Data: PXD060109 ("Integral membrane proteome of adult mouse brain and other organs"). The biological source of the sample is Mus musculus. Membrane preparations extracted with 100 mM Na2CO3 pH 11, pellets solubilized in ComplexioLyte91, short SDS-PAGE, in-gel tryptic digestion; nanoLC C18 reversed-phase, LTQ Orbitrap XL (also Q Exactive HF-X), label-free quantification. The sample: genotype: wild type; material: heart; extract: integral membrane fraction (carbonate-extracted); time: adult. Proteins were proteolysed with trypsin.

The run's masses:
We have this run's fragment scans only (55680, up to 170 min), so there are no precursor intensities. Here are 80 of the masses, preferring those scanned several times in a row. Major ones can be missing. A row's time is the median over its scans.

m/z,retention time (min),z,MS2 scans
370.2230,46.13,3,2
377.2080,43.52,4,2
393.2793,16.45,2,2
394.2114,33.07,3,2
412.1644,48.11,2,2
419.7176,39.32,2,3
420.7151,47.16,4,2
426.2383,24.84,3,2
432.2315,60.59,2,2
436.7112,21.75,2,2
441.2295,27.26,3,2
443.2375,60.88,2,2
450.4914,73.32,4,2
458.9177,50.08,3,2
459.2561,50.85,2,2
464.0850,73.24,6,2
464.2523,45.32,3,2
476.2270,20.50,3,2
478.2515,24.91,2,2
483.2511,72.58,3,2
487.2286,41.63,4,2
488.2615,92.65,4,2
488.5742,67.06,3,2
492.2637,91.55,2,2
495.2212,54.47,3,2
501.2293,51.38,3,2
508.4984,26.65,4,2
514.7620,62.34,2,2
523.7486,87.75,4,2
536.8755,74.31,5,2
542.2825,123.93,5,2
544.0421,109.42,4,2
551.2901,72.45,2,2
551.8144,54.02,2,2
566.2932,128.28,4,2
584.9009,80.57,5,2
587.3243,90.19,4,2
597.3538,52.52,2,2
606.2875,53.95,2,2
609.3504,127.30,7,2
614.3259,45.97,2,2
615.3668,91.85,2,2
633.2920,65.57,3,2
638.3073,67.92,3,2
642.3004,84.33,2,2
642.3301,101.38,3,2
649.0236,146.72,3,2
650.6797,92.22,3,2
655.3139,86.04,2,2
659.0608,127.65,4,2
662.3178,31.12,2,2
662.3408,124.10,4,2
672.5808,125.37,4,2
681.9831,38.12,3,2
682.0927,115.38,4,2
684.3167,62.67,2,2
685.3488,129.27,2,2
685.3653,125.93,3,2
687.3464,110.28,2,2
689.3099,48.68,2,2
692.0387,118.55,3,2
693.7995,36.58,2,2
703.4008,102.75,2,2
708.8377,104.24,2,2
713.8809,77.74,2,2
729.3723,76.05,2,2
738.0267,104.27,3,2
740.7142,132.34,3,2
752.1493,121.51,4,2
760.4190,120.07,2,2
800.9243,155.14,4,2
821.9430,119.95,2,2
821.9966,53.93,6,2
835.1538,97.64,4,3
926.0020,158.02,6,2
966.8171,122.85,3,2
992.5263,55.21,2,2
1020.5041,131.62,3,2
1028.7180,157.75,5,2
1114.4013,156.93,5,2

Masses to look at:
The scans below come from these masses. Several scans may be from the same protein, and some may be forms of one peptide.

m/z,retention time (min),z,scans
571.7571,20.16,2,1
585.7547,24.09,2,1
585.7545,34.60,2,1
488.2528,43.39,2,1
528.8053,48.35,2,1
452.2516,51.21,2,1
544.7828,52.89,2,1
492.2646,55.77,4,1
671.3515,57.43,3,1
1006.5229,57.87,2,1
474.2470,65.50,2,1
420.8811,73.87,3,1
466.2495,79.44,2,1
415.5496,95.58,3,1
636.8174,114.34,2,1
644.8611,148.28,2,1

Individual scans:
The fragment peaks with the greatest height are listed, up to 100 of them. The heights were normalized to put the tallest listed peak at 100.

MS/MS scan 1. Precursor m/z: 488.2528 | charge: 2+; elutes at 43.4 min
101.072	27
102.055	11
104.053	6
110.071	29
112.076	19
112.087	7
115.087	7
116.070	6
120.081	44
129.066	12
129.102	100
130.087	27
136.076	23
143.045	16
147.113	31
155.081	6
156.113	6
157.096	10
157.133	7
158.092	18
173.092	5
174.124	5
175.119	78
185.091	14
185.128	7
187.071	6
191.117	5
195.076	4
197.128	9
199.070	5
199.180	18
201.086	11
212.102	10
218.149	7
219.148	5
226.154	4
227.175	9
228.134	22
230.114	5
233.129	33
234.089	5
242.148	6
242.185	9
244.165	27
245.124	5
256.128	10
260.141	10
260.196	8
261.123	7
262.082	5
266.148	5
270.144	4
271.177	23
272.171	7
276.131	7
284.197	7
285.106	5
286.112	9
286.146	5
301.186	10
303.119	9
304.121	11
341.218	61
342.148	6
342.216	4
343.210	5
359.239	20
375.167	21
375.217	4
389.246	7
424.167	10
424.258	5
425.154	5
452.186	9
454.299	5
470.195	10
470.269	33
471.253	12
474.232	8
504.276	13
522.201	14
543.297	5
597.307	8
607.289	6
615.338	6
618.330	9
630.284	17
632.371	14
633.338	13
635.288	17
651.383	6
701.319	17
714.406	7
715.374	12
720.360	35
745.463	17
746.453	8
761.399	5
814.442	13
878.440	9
Peak assignments:
- M immonium, 104.053
- y1-H2O+, 129.102
- y1-NH3+, 130.087
- Y immonium, 136.076
- y1+, 147.113
- y2-H2O+, 226.154
- a2+, 233.129
- y2+, 244.165
- b2+, 261.123
- y3+, 341.218
- b3+, 375.167
- y4+, 454.299
- b4+, 522.201
- a5+, 607.289
- b5+, 635.288
- y6-CH4SO+, 651.383
- y6+, 715.374
- y7-CH4SO+, 814.442
- y7+, 878.440
Peptide: PYNM[Oxidation]LPPK (99%)
From: Cytochrome c oxidase subunit 5B, mitochondrial (Cox5b, P19536)

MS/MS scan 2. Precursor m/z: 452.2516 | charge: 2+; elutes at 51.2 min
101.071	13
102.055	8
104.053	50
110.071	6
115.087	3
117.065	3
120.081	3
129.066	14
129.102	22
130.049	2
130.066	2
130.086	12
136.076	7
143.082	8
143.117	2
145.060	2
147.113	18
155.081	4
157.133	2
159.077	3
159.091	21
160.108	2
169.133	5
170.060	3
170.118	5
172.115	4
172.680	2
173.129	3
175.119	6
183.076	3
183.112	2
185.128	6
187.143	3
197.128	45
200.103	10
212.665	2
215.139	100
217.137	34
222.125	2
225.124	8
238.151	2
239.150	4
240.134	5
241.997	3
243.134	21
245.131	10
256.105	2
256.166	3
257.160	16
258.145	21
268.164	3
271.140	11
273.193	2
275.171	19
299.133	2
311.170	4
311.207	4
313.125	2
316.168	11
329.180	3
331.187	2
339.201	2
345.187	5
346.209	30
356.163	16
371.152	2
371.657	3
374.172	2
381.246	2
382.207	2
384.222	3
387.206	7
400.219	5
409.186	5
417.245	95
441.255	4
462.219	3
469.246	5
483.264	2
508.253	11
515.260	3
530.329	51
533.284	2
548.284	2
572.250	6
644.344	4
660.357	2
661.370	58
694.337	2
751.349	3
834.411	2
Peak assignments:
- Q immonium, 101.071
- a1+, 102.055
- M immonium, 104.053
- int(AA-CO), 115.087
- y1-H2O+, 129.102
- y1-NH3+, 130.086
- int(AA), 143.082
- y1+, 147.113
- int(IA-CO), 157.133
- int(IA), 185.128
- int(AQ), 200.103
- a2+, 215.139
- int(IM-CO), 217.137
- b2-H2O+, 225.124
- b2+, 243.134
- int(IM), 245.131
- int(IAA), 256.166
- y2-H2O+, 257.160
- y2-NH3+, 258.145
- int(AAQ), 271.140
- y2+, 275.171
- int(MIA), 316.168
- y3-NH3+, 329.180
- y6++, 331.187
- y3+, 346.209
- b3-H2O+, 356.163
- b3+, 374.172
- int(IAAQ), 384.222
- int(MIAA), 387.206
- y4-NH3+, 400.219
- y4+, 417.245
- b4-H2O+, 469.246
- y5+, 530.329
- y6-NH3+, 644.344
- y6+, 661.370
Peptide: EIMIAAQK (99%)
From: Cytochrome c oxidase subunit 5B, mitochondrial (Cox5b, P19536)

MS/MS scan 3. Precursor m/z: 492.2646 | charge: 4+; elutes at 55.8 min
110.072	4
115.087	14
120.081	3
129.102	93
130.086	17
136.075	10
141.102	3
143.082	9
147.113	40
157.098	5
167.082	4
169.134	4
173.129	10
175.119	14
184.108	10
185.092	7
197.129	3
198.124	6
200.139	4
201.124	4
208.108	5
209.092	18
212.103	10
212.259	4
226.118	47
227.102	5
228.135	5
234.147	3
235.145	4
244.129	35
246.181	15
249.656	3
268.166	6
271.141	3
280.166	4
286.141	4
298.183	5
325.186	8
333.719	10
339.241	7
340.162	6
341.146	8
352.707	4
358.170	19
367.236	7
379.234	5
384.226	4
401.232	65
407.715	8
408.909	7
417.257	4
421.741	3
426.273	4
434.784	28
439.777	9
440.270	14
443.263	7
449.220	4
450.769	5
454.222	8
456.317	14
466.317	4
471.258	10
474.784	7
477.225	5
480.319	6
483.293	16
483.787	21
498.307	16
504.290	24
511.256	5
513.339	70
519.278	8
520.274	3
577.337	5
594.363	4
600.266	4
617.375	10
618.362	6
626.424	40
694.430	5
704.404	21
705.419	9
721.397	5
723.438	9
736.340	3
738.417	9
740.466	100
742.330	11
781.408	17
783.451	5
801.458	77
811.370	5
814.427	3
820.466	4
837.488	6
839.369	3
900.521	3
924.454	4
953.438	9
Peak assignments:
- a2+, 115.087
- b2+, 143.082
- y1+, 175.119
- b3-H2O+, 212.103
- int(PNL), 325.186
- y6++, 352.707
- y7++, 401.232
- y11+++, 408.909
- y3+, 417.257
- int(ISNK), 443.263
- y8++, 450.769
- b10++, 477.225
- y9-H2O++, 498.307
- y4+, 504.290
- y5+, 617.375
- y6+, 704.404
- b8+, 742.330
- y7-H2O+, 783.451
- y7+, 801.458
- y8+, 900.521
- b10+, 953.438
Peptide: AASGTKED[Dehydrated]PNLVPSISNKR (40%); alternatively AASGT[Dehydrated]KEDPNLVPSISNKR (20%); alternatively AAS[Dehydrated]GTKEDPNLVPSISNKR (15%); alternatively AASGTKE[Dehydrated]DPNLVPSISNKR (10%)
Same sequence; the site is what is uncertain.
From: Cytochrome c oxidase subunit 5B, mitochondrial (Cox5b, P19536)

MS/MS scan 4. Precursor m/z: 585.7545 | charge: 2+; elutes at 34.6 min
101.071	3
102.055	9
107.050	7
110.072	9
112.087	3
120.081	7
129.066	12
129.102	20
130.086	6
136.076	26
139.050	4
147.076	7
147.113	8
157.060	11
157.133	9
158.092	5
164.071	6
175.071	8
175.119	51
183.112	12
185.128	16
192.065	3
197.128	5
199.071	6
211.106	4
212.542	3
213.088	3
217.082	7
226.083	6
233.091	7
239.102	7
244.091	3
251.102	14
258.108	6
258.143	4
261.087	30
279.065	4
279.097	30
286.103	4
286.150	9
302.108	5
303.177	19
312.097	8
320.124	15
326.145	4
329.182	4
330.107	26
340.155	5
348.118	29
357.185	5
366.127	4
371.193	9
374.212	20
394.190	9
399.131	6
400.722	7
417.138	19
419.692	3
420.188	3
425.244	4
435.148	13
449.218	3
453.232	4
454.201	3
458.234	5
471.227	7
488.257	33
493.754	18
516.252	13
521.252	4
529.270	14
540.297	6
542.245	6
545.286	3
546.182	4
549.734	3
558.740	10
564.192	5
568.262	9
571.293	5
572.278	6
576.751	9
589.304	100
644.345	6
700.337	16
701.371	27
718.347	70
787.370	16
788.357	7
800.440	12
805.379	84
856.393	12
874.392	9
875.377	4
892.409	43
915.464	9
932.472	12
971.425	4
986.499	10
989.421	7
Peak assignments:
- Q immonium, 101.071
- E immonium, 102.055
- R-NH3 immonium, 112.087
- Y immonium, 136.076
- int(SS-CO), 147.076
- int(SS-H2O), 157.060
- y1-NH3+, 158.092
- a1+, 164.071
- int(SS), 175.071
- y1+, 175.119
- b1+, 192.065
- int(SE-H2O), 199.071
- int(SE), 217.082
- a2+, 251.102
- b2-H2O+, 261.087
- b2+, 279.097
- y2-NH3+, 286.150
- y2+, 303.177
- b3-H2O+, 348.118
- y3-NH3+, 357.185
- b3+, 366.127
- y3+, 374.212
- y7-H2O++, 394.190
- b4-H2O+, 435.148
- y4-NH3+, 471.227
- y4+, 488.257
- b5-H2O+, 564.192
- y5-H2O+, 571.293
- y5-NH3+, 572.278
- p-H2O++, 576.751
- y5+, 589.304
- y6-H2O+, 700.337
- y6+, 718.347
- y7-H2O+, 787.370
- y7-NH3+, 788.357
- y7+, 805.379
- y8-H2O+, 874.392
- y8-NH3+, 875.377
- y8+, 892.409
Peptide: [Formyl]-YSSSETNAQR (65%); alternatively YS[Formyl]SSETNAQR (20%)
Same sequence; the site is what is uncertain.
From: Carnitine O-palmitoyltransferase 1, muscle isoform (Cpt1b, Q924X2)

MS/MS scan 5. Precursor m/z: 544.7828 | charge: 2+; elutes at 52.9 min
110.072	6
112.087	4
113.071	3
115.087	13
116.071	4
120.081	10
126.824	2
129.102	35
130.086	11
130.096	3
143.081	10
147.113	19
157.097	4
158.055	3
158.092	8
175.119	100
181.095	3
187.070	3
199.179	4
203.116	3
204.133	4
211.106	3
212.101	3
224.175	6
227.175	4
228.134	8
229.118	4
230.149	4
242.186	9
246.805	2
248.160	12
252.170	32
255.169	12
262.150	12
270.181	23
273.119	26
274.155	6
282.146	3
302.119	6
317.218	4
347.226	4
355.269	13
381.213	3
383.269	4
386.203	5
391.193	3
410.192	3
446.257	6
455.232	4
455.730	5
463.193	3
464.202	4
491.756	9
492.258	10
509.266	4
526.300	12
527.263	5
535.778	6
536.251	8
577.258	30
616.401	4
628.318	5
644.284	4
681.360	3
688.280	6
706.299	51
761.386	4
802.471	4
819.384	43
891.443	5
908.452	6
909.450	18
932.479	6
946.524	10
Peak assignments: no ion series assigned
Peptide: not identified

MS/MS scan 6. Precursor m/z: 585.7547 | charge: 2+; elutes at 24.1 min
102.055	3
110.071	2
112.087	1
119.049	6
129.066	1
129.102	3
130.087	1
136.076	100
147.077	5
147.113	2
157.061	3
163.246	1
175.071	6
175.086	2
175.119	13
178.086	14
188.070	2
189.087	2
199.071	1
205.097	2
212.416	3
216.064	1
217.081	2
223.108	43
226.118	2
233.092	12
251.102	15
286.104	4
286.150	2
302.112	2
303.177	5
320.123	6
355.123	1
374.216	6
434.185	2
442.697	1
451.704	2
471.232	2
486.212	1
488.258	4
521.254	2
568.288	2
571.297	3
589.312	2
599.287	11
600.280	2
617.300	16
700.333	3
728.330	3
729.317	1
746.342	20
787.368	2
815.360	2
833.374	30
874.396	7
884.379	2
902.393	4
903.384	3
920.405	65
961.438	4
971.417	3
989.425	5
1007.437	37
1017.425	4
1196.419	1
Peak assignments:
- E immonium, 102.055
- R-NH3 immonium, 112.087
- Y immonium, 136.076
- int(SS-CO), 147.077
- int(SS-H2O), 157.061
- int(SS), 175.071
- y1+, 175.119
- int(SE-CO), 189.087
- int(SE-H2O), 199.071
- int(SE), 217.081
- a2+, 223.108
- b2-H2O+, 233.092
- b2+, 251.102
- y2-NH3+, 286.150
- y2+, 303.177
- b3-H2O+, 320.123
- y3+, 374.216
- y8-H2O++, 451.704
- y4-NH3+, 471.232
- y4+, 488.258
- y5-H2O+, 599.287
- y5+, 617.300
- y6-H2O+, 728.330
- y6-NH3+, 729.317
- y6+, 746.342
- y7-H2O+, 815.360
- y7+, 833.374
- y8-H2O+, 902.393
- y8-NH3+, 903.384
- y8+, 920.405
- y9-H2O+, 989.425
- y9+, 1007.437
Peptide: YSSSET[Formyl]NAQR (90%)
From: Carnitine O-palmitoyltransferase 1, muscle isoform (Cpt1b, Q924X2)

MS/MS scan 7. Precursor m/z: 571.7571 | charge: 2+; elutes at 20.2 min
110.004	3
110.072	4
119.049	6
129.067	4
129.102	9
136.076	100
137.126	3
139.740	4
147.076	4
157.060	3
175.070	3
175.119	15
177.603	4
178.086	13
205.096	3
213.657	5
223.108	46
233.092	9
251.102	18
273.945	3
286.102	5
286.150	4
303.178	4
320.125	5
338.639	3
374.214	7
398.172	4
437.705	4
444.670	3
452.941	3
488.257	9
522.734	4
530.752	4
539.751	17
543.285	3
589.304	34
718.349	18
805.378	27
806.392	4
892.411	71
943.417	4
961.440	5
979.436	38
Compared with scan 6, the neutral mass is about 28.00 Da lighter. The peaks in common include scan 6's b2+, y1+, y2+, y3+ and y4+. Moved by the same mass: that scan's y5+ to 589.304, y6+ to 718.349, y7+ to 805.378, y8+ to 892.411, y9+ to 979.436.
Peak assignments:
- Y immonium, 136.076
- int(SS-CO), 147.076
- int(SS-H2O), 157.060
- int(SS), 175.070
- y1+, 175.119
- a2+, 223.108
- b2-H2O+, 233.092
- b2+, 251.102
- y2-NH3+, 286.150
- y2+, 303.178
- b3-H2O+, 320.125
- y3+, 374.214
- y8-H2O++, 437.705
- y4+, 488.257
- y5+, 589.304
- y6+, 718.349
- y7+, 805.378
- y8+, 892.411
- y9-H2O+, 961.440
- y9+, 979.436
Peptide: YSSSETNAQR (99%)
From: Carnitine O-palmitoyltransferase 1, muscle isoform (Cpt1b, Q924X2)

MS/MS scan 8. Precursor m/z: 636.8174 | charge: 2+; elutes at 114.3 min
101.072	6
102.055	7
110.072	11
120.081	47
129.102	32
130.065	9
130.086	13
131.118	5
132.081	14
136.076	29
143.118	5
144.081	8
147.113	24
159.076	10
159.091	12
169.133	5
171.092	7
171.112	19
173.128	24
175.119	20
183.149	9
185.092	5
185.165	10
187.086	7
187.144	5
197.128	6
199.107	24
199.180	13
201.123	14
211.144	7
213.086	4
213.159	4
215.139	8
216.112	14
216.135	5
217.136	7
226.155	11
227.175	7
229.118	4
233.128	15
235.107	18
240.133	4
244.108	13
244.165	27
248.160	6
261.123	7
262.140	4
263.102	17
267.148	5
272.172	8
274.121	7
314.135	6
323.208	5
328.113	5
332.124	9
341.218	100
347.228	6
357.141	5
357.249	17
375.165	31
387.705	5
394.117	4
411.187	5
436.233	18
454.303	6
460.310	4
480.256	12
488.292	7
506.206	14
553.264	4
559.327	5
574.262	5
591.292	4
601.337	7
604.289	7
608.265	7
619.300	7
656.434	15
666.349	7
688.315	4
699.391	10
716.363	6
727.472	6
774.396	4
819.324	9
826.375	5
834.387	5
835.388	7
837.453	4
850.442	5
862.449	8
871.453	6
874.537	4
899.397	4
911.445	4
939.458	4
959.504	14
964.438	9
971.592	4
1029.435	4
Against scan 1, this peptide measures about 297.13 Da heavier. The peaks in common include that scan's y1+, y2+, y3+ and y4+. Shifted by that mass: scan 1's b4+ to 819.324 (b7+ here).
Peak assignments:
- y1-H2O+, 129.102
- y1-NH3+, 130.086
- Y immonium, 136.076
- y1+, 147.113
- a2+, 171.112
- b2+, 199.107
- y2-H2O+, 226.155
- y2+, 244.165
- b3+, 314.135
- y3-H2O+, 323.208
- y3+, 341.218
- int(PYN), 375.165
- b4+, 411.187
- y4+, 454.303
- y8++, 480.256
- int(PYNM), 506.206
- b5+, 574.262
- y6+, 699.391
- b7+, 819.324
- y7+, 862.449
- y8+, 959.504
Peptide: [Formyl]-GLDPYNMLPPK (85%)
From: Cytochrome c oxidase subunit 5B, mitochondrial (Cox5b, P19536)

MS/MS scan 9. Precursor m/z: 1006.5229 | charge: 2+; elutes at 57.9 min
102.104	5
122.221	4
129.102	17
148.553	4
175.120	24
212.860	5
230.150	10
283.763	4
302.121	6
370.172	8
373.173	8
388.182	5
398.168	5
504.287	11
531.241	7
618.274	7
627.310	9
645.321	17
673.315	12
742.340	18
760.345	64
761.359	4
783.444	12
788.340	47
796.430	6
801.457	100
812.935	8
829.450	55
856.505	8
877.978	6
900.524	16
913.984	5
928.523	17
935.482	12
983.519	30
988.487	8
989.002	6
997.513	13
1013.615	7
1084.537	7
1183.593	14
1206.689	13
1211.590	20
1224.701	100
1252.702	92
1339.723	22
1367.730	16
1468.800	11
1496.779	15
Peak assignments:
- y1+, 175.120
- int(TK), 230.150
- b5-H2O+, 370.172
- int(KED), 373.173
- b5+, 388.182
- y4+, 504.287
- b7-H2O+, 627.310
- b7+, 645.321
- b8-H2O+, 742.340
- b8+, 760.345
- y14++, 812.935
- y7+, 829.450
- y8+, 928.523
- y17++, 935.482
- p-H2O++, 997.513
- b11+, 1084.537
- b12+, 1183.593
- y11+, 1252.702
- y12+, 1367.730
- y13+, 1496.779
Peptide: AASGTKEDPNLVPS[Formyl]ISNKR (70%); alternatively AASGTKEDPNLVPSIS[Formyl]NKR (5%)
Same sequence; the site is what is uncertain.
From: Cytochrome c oxidase subunit 5B, mitochondrial (Cox5b, P19536), if the peptide is right

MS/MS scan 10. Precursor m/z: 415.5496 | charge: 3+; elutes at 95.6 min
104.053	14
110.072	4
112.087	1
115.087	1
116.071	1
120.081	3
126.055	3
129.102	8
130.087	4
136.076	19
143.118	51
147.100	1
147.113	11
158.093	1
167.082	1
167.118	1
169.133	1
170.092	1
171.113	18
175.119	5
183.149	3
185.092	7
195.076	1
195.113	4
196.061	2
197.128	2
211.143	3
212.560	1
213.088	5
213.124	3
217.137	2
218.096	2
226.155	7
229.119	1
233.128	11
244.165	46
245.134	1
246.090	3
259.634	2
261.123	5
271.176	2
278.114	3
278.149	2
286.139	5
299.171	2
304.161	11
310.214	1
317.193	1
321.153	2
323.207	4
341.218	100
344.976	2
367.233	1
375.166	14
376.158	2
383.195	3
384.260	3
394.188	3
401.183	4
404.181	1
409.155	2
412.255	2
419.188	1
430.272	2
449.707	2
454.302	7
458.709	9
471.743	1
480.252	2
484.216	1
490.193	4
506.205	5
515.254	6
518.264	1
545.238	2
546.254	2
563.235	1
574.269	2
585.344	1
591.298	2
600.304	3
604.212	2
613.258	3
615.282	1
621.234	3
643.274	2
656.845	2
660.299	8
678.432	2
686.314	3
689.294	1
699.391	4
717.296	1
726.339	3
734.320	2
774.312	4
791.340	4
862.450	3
Relative to scan 8, this peptide measures about 27.99 Da lighter. Recurring here: scan 8's y1+, y2+, y3+, y4+, y6+, y7+ and y8++. Moved by the same mass: that scan's b2+ to 171.113, b3+ to 286.139, b4+ to 383.195, b7+ to 791.340.
Peak assignments:
- M immonium, 104.053
- y1-H2O+, 129.102
- y1-NH3+, 130.087
- Y immonium, 136.076
- a2+, 143.118
- y1+, 147.113
- int(PP-CO), 167.118
- b2+, 171.113
- int(LP-CO), 183.149
- int(DP-CO), 185.092
- int(PP), 195.113
- int(LP), 211.143
- int(DP), 213.088
- int(ML-CO), 217.137
- int(NM-CO), 218.096
- y2-H2O+, 226.155
- int(LD), 229.119
- int(PY-CO), 233.128
- y2+, 244.165
- int(ML), 245.134
- int(NM), 246.090
- int(PY), 261.123
- int(YN), 278.114
- b3+, 286.139
- y3-H2O+, 323.207
- y3+, 341.218
- int(PYN), 375.166
- b4+, 383.195
- int(YNM), 409.155
- y4+, 454.302
- y8-NH3++, 471.743
- y8++, 480.252
- int(DPYN), 490.193
- int(PYNM), 506.205
- a5+, 518.264
- b5+, 546.254
- y5+, 585.344
- b6-NH3+, 643.274
- b6+, 660.299
- y6+, 699.391
- b7-NH3+, 774.312
- b7+, 791.340
- y7+, 862.450
Peptide: GLDPYNMLPPK (99%)
From: Cytochrome c oxidase subunit 5B, mitochondrial (Cox5b, P19536)

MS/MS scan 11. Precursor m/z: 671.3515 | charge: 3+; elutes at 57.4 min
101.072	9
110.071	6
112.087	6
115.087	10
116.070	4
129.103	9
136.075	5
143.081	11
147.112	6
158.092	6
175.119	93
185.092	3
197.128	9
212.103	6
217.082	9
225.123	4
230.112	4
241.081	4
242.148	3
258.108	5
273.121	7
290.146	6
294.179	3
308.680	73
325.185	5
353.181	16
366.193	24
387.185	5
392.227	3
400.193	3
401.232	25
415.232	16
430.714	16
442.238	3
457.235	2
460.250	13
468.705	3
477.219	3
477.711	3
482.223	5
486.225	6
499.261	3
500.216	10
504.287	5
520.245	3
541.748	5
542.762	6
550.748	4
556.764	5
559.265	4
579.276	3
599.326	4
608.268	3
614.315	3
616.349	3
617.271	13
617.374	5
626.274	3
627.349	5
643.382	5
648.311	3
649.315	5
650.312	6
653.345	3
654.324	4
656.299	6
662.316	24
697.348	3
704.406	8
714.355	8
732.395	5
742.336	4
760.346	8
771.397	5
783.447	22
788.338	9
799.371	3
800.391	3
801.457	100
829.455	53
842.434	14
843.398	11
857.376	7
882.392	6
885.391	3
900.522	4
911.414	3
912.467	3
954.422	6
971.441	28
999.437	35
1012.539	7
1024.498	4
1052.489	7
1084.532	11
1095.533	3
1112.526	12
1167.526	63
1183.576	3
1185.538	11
Peak assignments: no ion series assigned
Peptide: unknown

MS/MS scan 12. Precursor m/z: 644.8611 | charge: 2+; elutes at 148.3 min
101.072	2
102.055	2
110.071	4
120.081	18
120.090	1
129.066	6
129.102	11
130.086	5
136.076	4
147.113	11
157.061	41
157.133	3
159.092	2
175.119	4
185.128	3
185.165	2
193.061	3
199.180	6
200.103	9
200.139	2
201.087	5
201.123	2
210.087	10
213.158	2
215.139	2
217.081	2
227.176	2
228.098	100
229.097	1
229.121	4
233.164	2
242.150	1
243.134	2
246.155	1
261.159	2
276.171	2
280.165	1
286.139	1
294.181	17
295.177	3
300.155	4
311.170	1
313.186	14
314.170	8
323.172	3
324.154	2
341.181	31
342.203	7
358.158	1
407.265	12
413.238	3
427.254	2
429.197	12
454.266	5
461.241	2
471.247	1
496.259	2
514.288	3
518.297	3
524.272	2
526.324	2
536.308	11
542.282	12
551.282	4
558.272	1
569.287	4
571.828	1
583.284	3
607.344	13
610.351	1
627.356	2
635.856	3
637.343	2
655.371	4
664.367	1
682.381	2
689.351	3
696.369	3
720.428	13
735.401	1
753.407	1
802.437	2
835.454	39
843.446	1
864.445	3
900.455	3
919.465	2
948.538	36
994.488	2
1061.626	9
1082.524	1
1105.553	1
Peak assignments:
- Q immonium, 101.072
- E immonium, 102.055
- F immonium, 120.081
- a1+, 129.066
- y1-H2O+, 129.102
- y1-NH3+, 130.086
- y1+, 147.113
- b1+, 157.061
- int(AL-CO), 157.133
- int(AL), 185.128
- int(LL-CO), 199.180
- a2+, 200.103
- int(AE), 201.087
- b2-H2O+, 210.087
- int(EL-CO), 215.139
- int(LL), 227.176
- b2+, 228.098
- int(LF-CO), 233.164
- int(EL), 243.134
- int(LF), 261.159
- y2-H2O+, 276.171
- y2+, 294.181
- int(DIA), 300.155
- a3+, 313.186
- int(IAE), 314.170
- b3-H2O+, 323.172
- b3-NH3+, 324.154
- b3+, 341.181
- int(LLD), 342.203
- y3+, 407.265
- int(ALLD), 413.238
- int(IAEL), 427.254
- int(DIAE), 429.197
- b4+, 454.266
- int(AELF), 461.241
- y4-H2O+, 518.297
- y4+, 536.308
- b5-H2O+, 551.282
- b5+, 569.287
- y5+, 607.344
- p-H2O++, 635.856
- b6-H2O+, 664.367
- b6+, 682.381
- y6+, 720.428
- b7-H2O+, 735.401
- b7+, 753.407
- y7+, 835.454
- b8-H2O+, 864.445
- y8+, 948.538
- y9+, 1061.626
Peptide: [Formyl]-QALLDIAELFK (90%)
From: Carnitine O-palmitoyltransferase 1, muscle isoform (Cpt1b, Q924X2)

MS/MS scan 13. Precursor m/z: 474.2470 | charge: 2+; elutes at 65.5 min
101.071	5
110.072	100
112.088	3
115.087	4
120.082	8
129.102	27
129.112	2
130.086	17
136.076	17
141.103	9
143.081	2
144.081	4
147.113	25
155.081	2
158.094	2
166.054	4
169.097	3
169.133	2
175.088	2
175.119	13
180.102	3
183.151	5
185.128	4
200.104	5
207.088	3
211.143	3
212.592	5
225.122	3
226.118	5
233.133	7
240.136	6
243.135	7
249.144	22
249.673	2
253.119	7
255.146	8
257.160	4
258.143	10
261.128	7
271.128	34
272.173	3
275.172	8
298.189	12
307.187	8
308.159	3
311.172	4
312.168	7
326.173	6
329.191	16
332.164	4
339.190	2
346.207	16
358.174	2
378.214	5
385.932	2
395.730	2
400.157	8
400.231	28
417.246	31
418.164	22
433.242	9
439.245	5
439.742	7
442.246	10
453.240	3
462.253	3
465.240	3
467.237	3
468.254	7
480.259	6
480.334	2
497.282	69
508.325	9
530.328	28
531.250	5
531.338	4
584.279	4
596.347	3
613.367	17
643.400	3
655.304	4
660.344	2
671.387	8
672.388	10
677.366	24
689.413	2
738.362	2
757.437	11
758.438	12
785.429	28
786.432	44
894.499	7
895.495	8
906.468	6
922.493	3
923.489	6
Relative to scan 2, the neutral mass is about 43.99 Da heavier. Recurring here: scan 2's y1+, y2+, y3+, y4+ and y5+. Moved by the same mass: scan 2's b3+ to 418.164.
Peak assignments:
- Q immonium, 101.071
- y1-H2O+, 129.102
- y1-NH3+, 130.086
- y1+, 147.113
- a2+, 243.135
- b2-H2O+, 253.119
- y2-H2O+, 257.160
- y2-NH3+, 258.143
- b2+, 271.128
- y2+, 275.172
- y6-CH4SO++, 307.187
- int(M[Oxidation]IA), 332.164
- y6++, 339.190
- y3+, 346.207
- y7++, 395.730
- b3-H2O+, 400.157
- y4+, 417.246
- b3+, 418.164
- p-CH4SO++, 442.246
- p-H2O++, 465.240
- y5+, 530.328
- b4+, 531.250
- b5-H2O+, 584.279
- y6-CH4SO+, 613.367
- b6-H2O+, 655.304
- y6-NH3+, 660.344
- y6+, 677.366
Peptide: [Formyl]-EIM[Oxidation]IAAQK (85%)
From: Cytochrome c oxidase subunit 5B, mitochondrial (Cox5b, P19536)

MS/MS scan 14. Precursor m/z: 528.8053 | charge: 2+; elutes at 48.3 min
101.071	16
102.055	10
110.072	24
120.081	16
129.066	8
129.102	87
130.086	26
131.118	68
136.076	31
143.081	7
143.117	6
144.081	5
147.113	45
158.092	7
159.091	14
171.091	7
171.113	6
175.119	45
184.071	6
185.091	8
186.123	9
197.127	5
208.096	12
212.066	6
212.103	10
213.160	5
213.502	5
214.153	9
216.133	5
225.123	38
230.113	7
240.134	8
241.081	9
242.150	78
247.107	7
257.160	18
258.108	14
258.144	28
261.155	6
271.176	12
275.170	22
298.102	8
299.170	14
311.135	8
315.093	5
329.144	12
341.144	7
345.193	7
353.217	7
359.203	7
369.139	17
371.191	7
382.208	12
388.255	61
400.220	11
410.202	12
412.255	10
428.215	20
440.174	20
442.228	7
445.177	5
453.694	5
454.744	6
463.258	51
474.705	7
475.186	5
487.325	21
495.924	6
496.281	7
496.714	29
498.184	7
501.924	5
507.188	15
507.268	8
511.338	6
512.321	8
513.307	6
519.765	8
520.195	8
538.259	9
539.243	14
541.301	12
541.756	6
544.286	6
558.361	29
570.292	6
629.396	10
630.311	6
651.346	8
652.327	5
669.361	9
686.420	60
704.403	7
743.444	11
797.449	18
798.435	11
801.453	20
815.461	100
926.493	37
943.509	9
Peak assignments:
- Q immonium, 101.071
- E immonium, 102.055
- int(GA), 129.066
- y1-H2O+, 129.102
- y1-NH3+, 130.086
- int(AA), 143.081
- int(AV-CO), 143.117
- y1+, 147.113
- int(AV), 171.113
- int(VL), 213.160
- a2+, 214.153
- b2-NH3+, 225.123
- int(QE-CO), 230.113
- b2+, 242.150
- y2-H2O+, 257.160
- int(QE), 258.108
- y2-NH3+, 258.144
- y2+, 275.170
- int(GAAV), 299.170
- int(EGAA), 329.144
- b3+, 371.191
- y3+, 388.255
- a4+, 400.220
- b4-H2O+, 410.202
- int(AVLQ), 412.255
- b4+, 428.215
- y9-H2O++, 463.258
- y4+, 487.325
- y5+, 558.361
- b6+, 570.292
- y6+, 629.396
- b7-H2O+, 651.346
- b7-NH3+, 652.327
- b7+, 669.361
- y7+, 686.420
- y8-H2O+, 797.449
- y8-NH3+, 798.435
- y8+, 815.461
- y9-NH3+, 926.493
- y9+, 943.509
Peptide: IQEGAAVLQK (99%)
From: ADP-ribosylation factor 4 (Arf4, P61750)

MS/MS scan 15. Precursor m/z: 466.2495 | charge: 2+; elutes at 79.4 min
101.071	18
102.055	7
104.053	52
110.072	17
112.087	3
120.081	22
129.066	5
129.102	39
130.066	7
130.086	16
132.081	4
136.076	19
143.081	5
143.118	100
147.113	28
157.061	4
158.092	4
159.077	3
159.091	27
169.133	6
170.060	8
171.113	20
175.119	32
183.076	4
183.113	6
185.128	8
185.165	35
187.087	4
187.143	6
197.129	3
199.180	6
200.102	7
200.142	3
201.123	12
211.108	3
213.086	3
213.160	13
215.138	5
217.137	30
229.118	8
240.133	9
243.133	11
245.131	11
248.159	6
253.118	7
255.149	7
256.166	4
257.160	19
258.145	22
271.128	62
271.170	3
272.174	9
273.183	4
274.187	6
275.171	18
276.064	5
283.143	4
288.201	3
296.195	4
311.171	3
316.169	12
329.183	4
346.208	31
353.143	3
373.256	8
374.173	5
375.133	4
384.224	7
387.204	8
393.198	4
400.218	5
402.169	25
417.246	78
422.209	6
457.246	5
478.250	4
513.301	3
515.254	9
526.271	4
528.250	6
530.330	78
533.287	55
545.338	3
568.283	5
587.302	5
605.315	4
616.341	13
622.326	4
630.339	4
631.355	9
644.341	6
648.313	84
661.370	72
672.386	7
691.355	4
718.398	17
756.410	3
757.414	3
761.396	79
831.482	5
Against scan 13, this peptide measures about 16.00 Da lighter. Recurring here: scan 13's b2+, y1+, y2+, y3+, y4+ and y5+. Shifted by that mass: that scan's b3+ to 402.169, b4+ to 515.254, y6+ to 661.370.
Peak assignments:
- Q immonium, 101.071
- E immonium, 102.055
- M immonium, 104.053
- y1-H2O+, 129.102
- y1-NH3+, 130.086
- y1+, 147.113
- a2+, 243.133
- b2-H2O+, 253.118
- int(IAA), 256.166
- y2-H2O+, 257.160
- y2-NH3+, 258.145
- b2+, 271.128
- y2+, 275.171
- int(MIA), 316.169
- y3-NH3+, 329.183
- y3+, 346.208
- a3+, 374.173
- int(IAAQ), 384.224
- int(MIAA), 387.204
- y4-NH3+, 400.218
- b3+, 402.169
- y4+, 417.246
- p-H2O++, 457.246
- y5-NH3+, 513.301
- b4+, 515.254
- y5+, 530.330
- b5-H2O+, 568.283
- y6-NH3+, 644.341
- y6+, 661.370
Peptide: [Formyl]-EIMIAAQK (90%)
From: Cytochrome c oxidase subunit 5B, mitochondrial (Cox5b, P19536)

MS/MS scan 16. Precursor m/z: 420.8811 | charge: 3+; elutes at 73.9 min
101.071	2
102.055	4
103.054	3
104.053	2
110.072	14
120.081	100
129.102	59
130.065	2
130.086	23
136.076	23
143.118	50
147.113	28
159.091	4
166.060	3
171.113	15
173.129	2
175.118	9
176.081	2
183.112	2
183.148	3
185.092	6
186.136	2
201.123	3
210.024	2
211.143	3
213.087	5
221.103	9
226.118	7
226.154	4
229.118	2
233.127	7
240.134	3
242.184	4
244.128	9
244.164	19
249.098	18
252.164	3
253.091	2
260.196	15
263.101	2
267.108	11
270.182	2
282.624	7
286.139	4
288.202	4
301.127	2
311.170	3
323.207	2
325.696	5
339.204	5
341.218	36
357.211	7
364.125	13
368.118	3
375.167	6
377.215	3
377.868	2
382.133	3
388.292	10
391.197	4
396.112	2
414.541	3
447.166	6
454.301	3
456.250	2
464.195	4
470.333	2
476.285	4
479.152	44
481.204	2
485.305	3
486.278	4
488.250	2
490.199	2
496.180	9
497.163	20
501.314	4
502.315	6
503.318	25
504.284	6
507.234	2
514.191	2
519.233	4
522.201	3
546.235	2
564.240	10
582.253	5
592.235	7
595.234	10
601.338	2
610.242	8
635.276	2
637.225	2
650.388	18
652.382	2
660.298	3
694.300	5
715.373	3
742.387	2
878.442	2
Against scan 10, this peptide measures about 15.99 Da heavier. Shared peaks include that scan's b2+, b3+, b6+, y1+, y2+, y3+ and y4+. Shifted by that mass, divided by the ion's charge: scan 10's y5+ to 601.338, y6+ to 715.373, y7+ to 878.442, y8++ to 488.250.
Peak assignments:
- M immonium, 104.053
- y1-H2O+, 129.102
- y1-NH3+, 130.086
- Y immonium, 136.076
- a2+, 143.118
- y1+, 147.113
- b2+, 171.113
- y2-H2O+, 226.154
- y2+, 244.164
- b3+, 286.139
- y3-H2O+, 323.207
- y3+, 341.218
- int(PYN), 375.167
- y4+, 454.301
- y8-CH4SO++, 456.250
- y8++, 488.250
- int(PYNM[Oxidation]), 522.201
- y5+, 601.338
- b6+, 660.298
- y6+, 715.373
- y7+, 878.442
Peptide: GLDPYNM[Oxidation]LPPK (99%)
From: Cytochrome c oxidase subunit 5B, mitochondrial (Cox5b, P19536)
Probably mixed in: EHDDIFDKLK [z=3] - y2+ 260.196, b2+ 267.108, b3+ 382.133, y3+ 388.292, b4+ 497.163, y4+ 503.318, b5+ 610.242, y5+ 650.388

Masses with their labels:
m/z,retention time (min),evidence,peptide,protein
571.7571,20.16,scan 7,YSSSETNAQR,Cpt1b
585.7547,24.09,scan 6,YSSSET[Formyl]NAQR,Cpt1b
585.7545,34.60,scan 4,[Formyl]-YSSSETNAQR (site uncertain),Cpt1b
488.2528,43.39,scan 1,PYNM[Oxidation]LPPK,Cox5b
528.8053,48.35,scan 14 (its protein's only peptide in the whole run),IQEGAAVLQK,Arf4 (rests on one peptide)
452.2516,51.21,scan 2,EIMIAAQK,Cox5b
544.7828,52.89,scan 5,no label,-
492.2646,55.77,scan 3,AASGTKED[Dehydrated]PNLVPSISNKR (site uncertain),Cox5b
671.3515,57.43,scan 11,no label,-
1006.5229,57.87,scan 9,AASGTKEDPNLVPS[Formyl]ISNKR (uncertain),"Cox5b, if the peptide is right"
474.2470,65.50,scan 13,[Formyl]-EIM[Oxidation]IAAQK,Cox5b
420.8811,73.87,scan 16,GLDPYNM[Oxidation]LPPK,Cox5b
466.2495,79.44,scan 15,[Formyl]-EIMIAAQK,Cox5b
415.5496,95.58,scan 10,GLDPYNMLPPK,Cox5b
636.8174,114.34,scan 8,[Formyl]-GLDPYNMLPPK,Cox5b
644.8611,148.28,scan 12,[Formyl]-QALLDIAELFK,Cpt1b

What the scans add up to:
- Scans 1, 2, 3, 8, 10, 13, 15 and 16: 4 peptides of Cytochrome c oxidase subunit 5B, mitochondrial (Cox5b, P19536). These scans cover residues 49-86 of its 128 residues. Scan 9 may belong here too.
- Scans 4, 6, 7 and 12: 2 peptides of Carnitine O-palmitoyltransferase 1, muscle isoform (Cpt1b, Q924X2). These scans cover residues 740-749 and 756-766 of its 772 residues.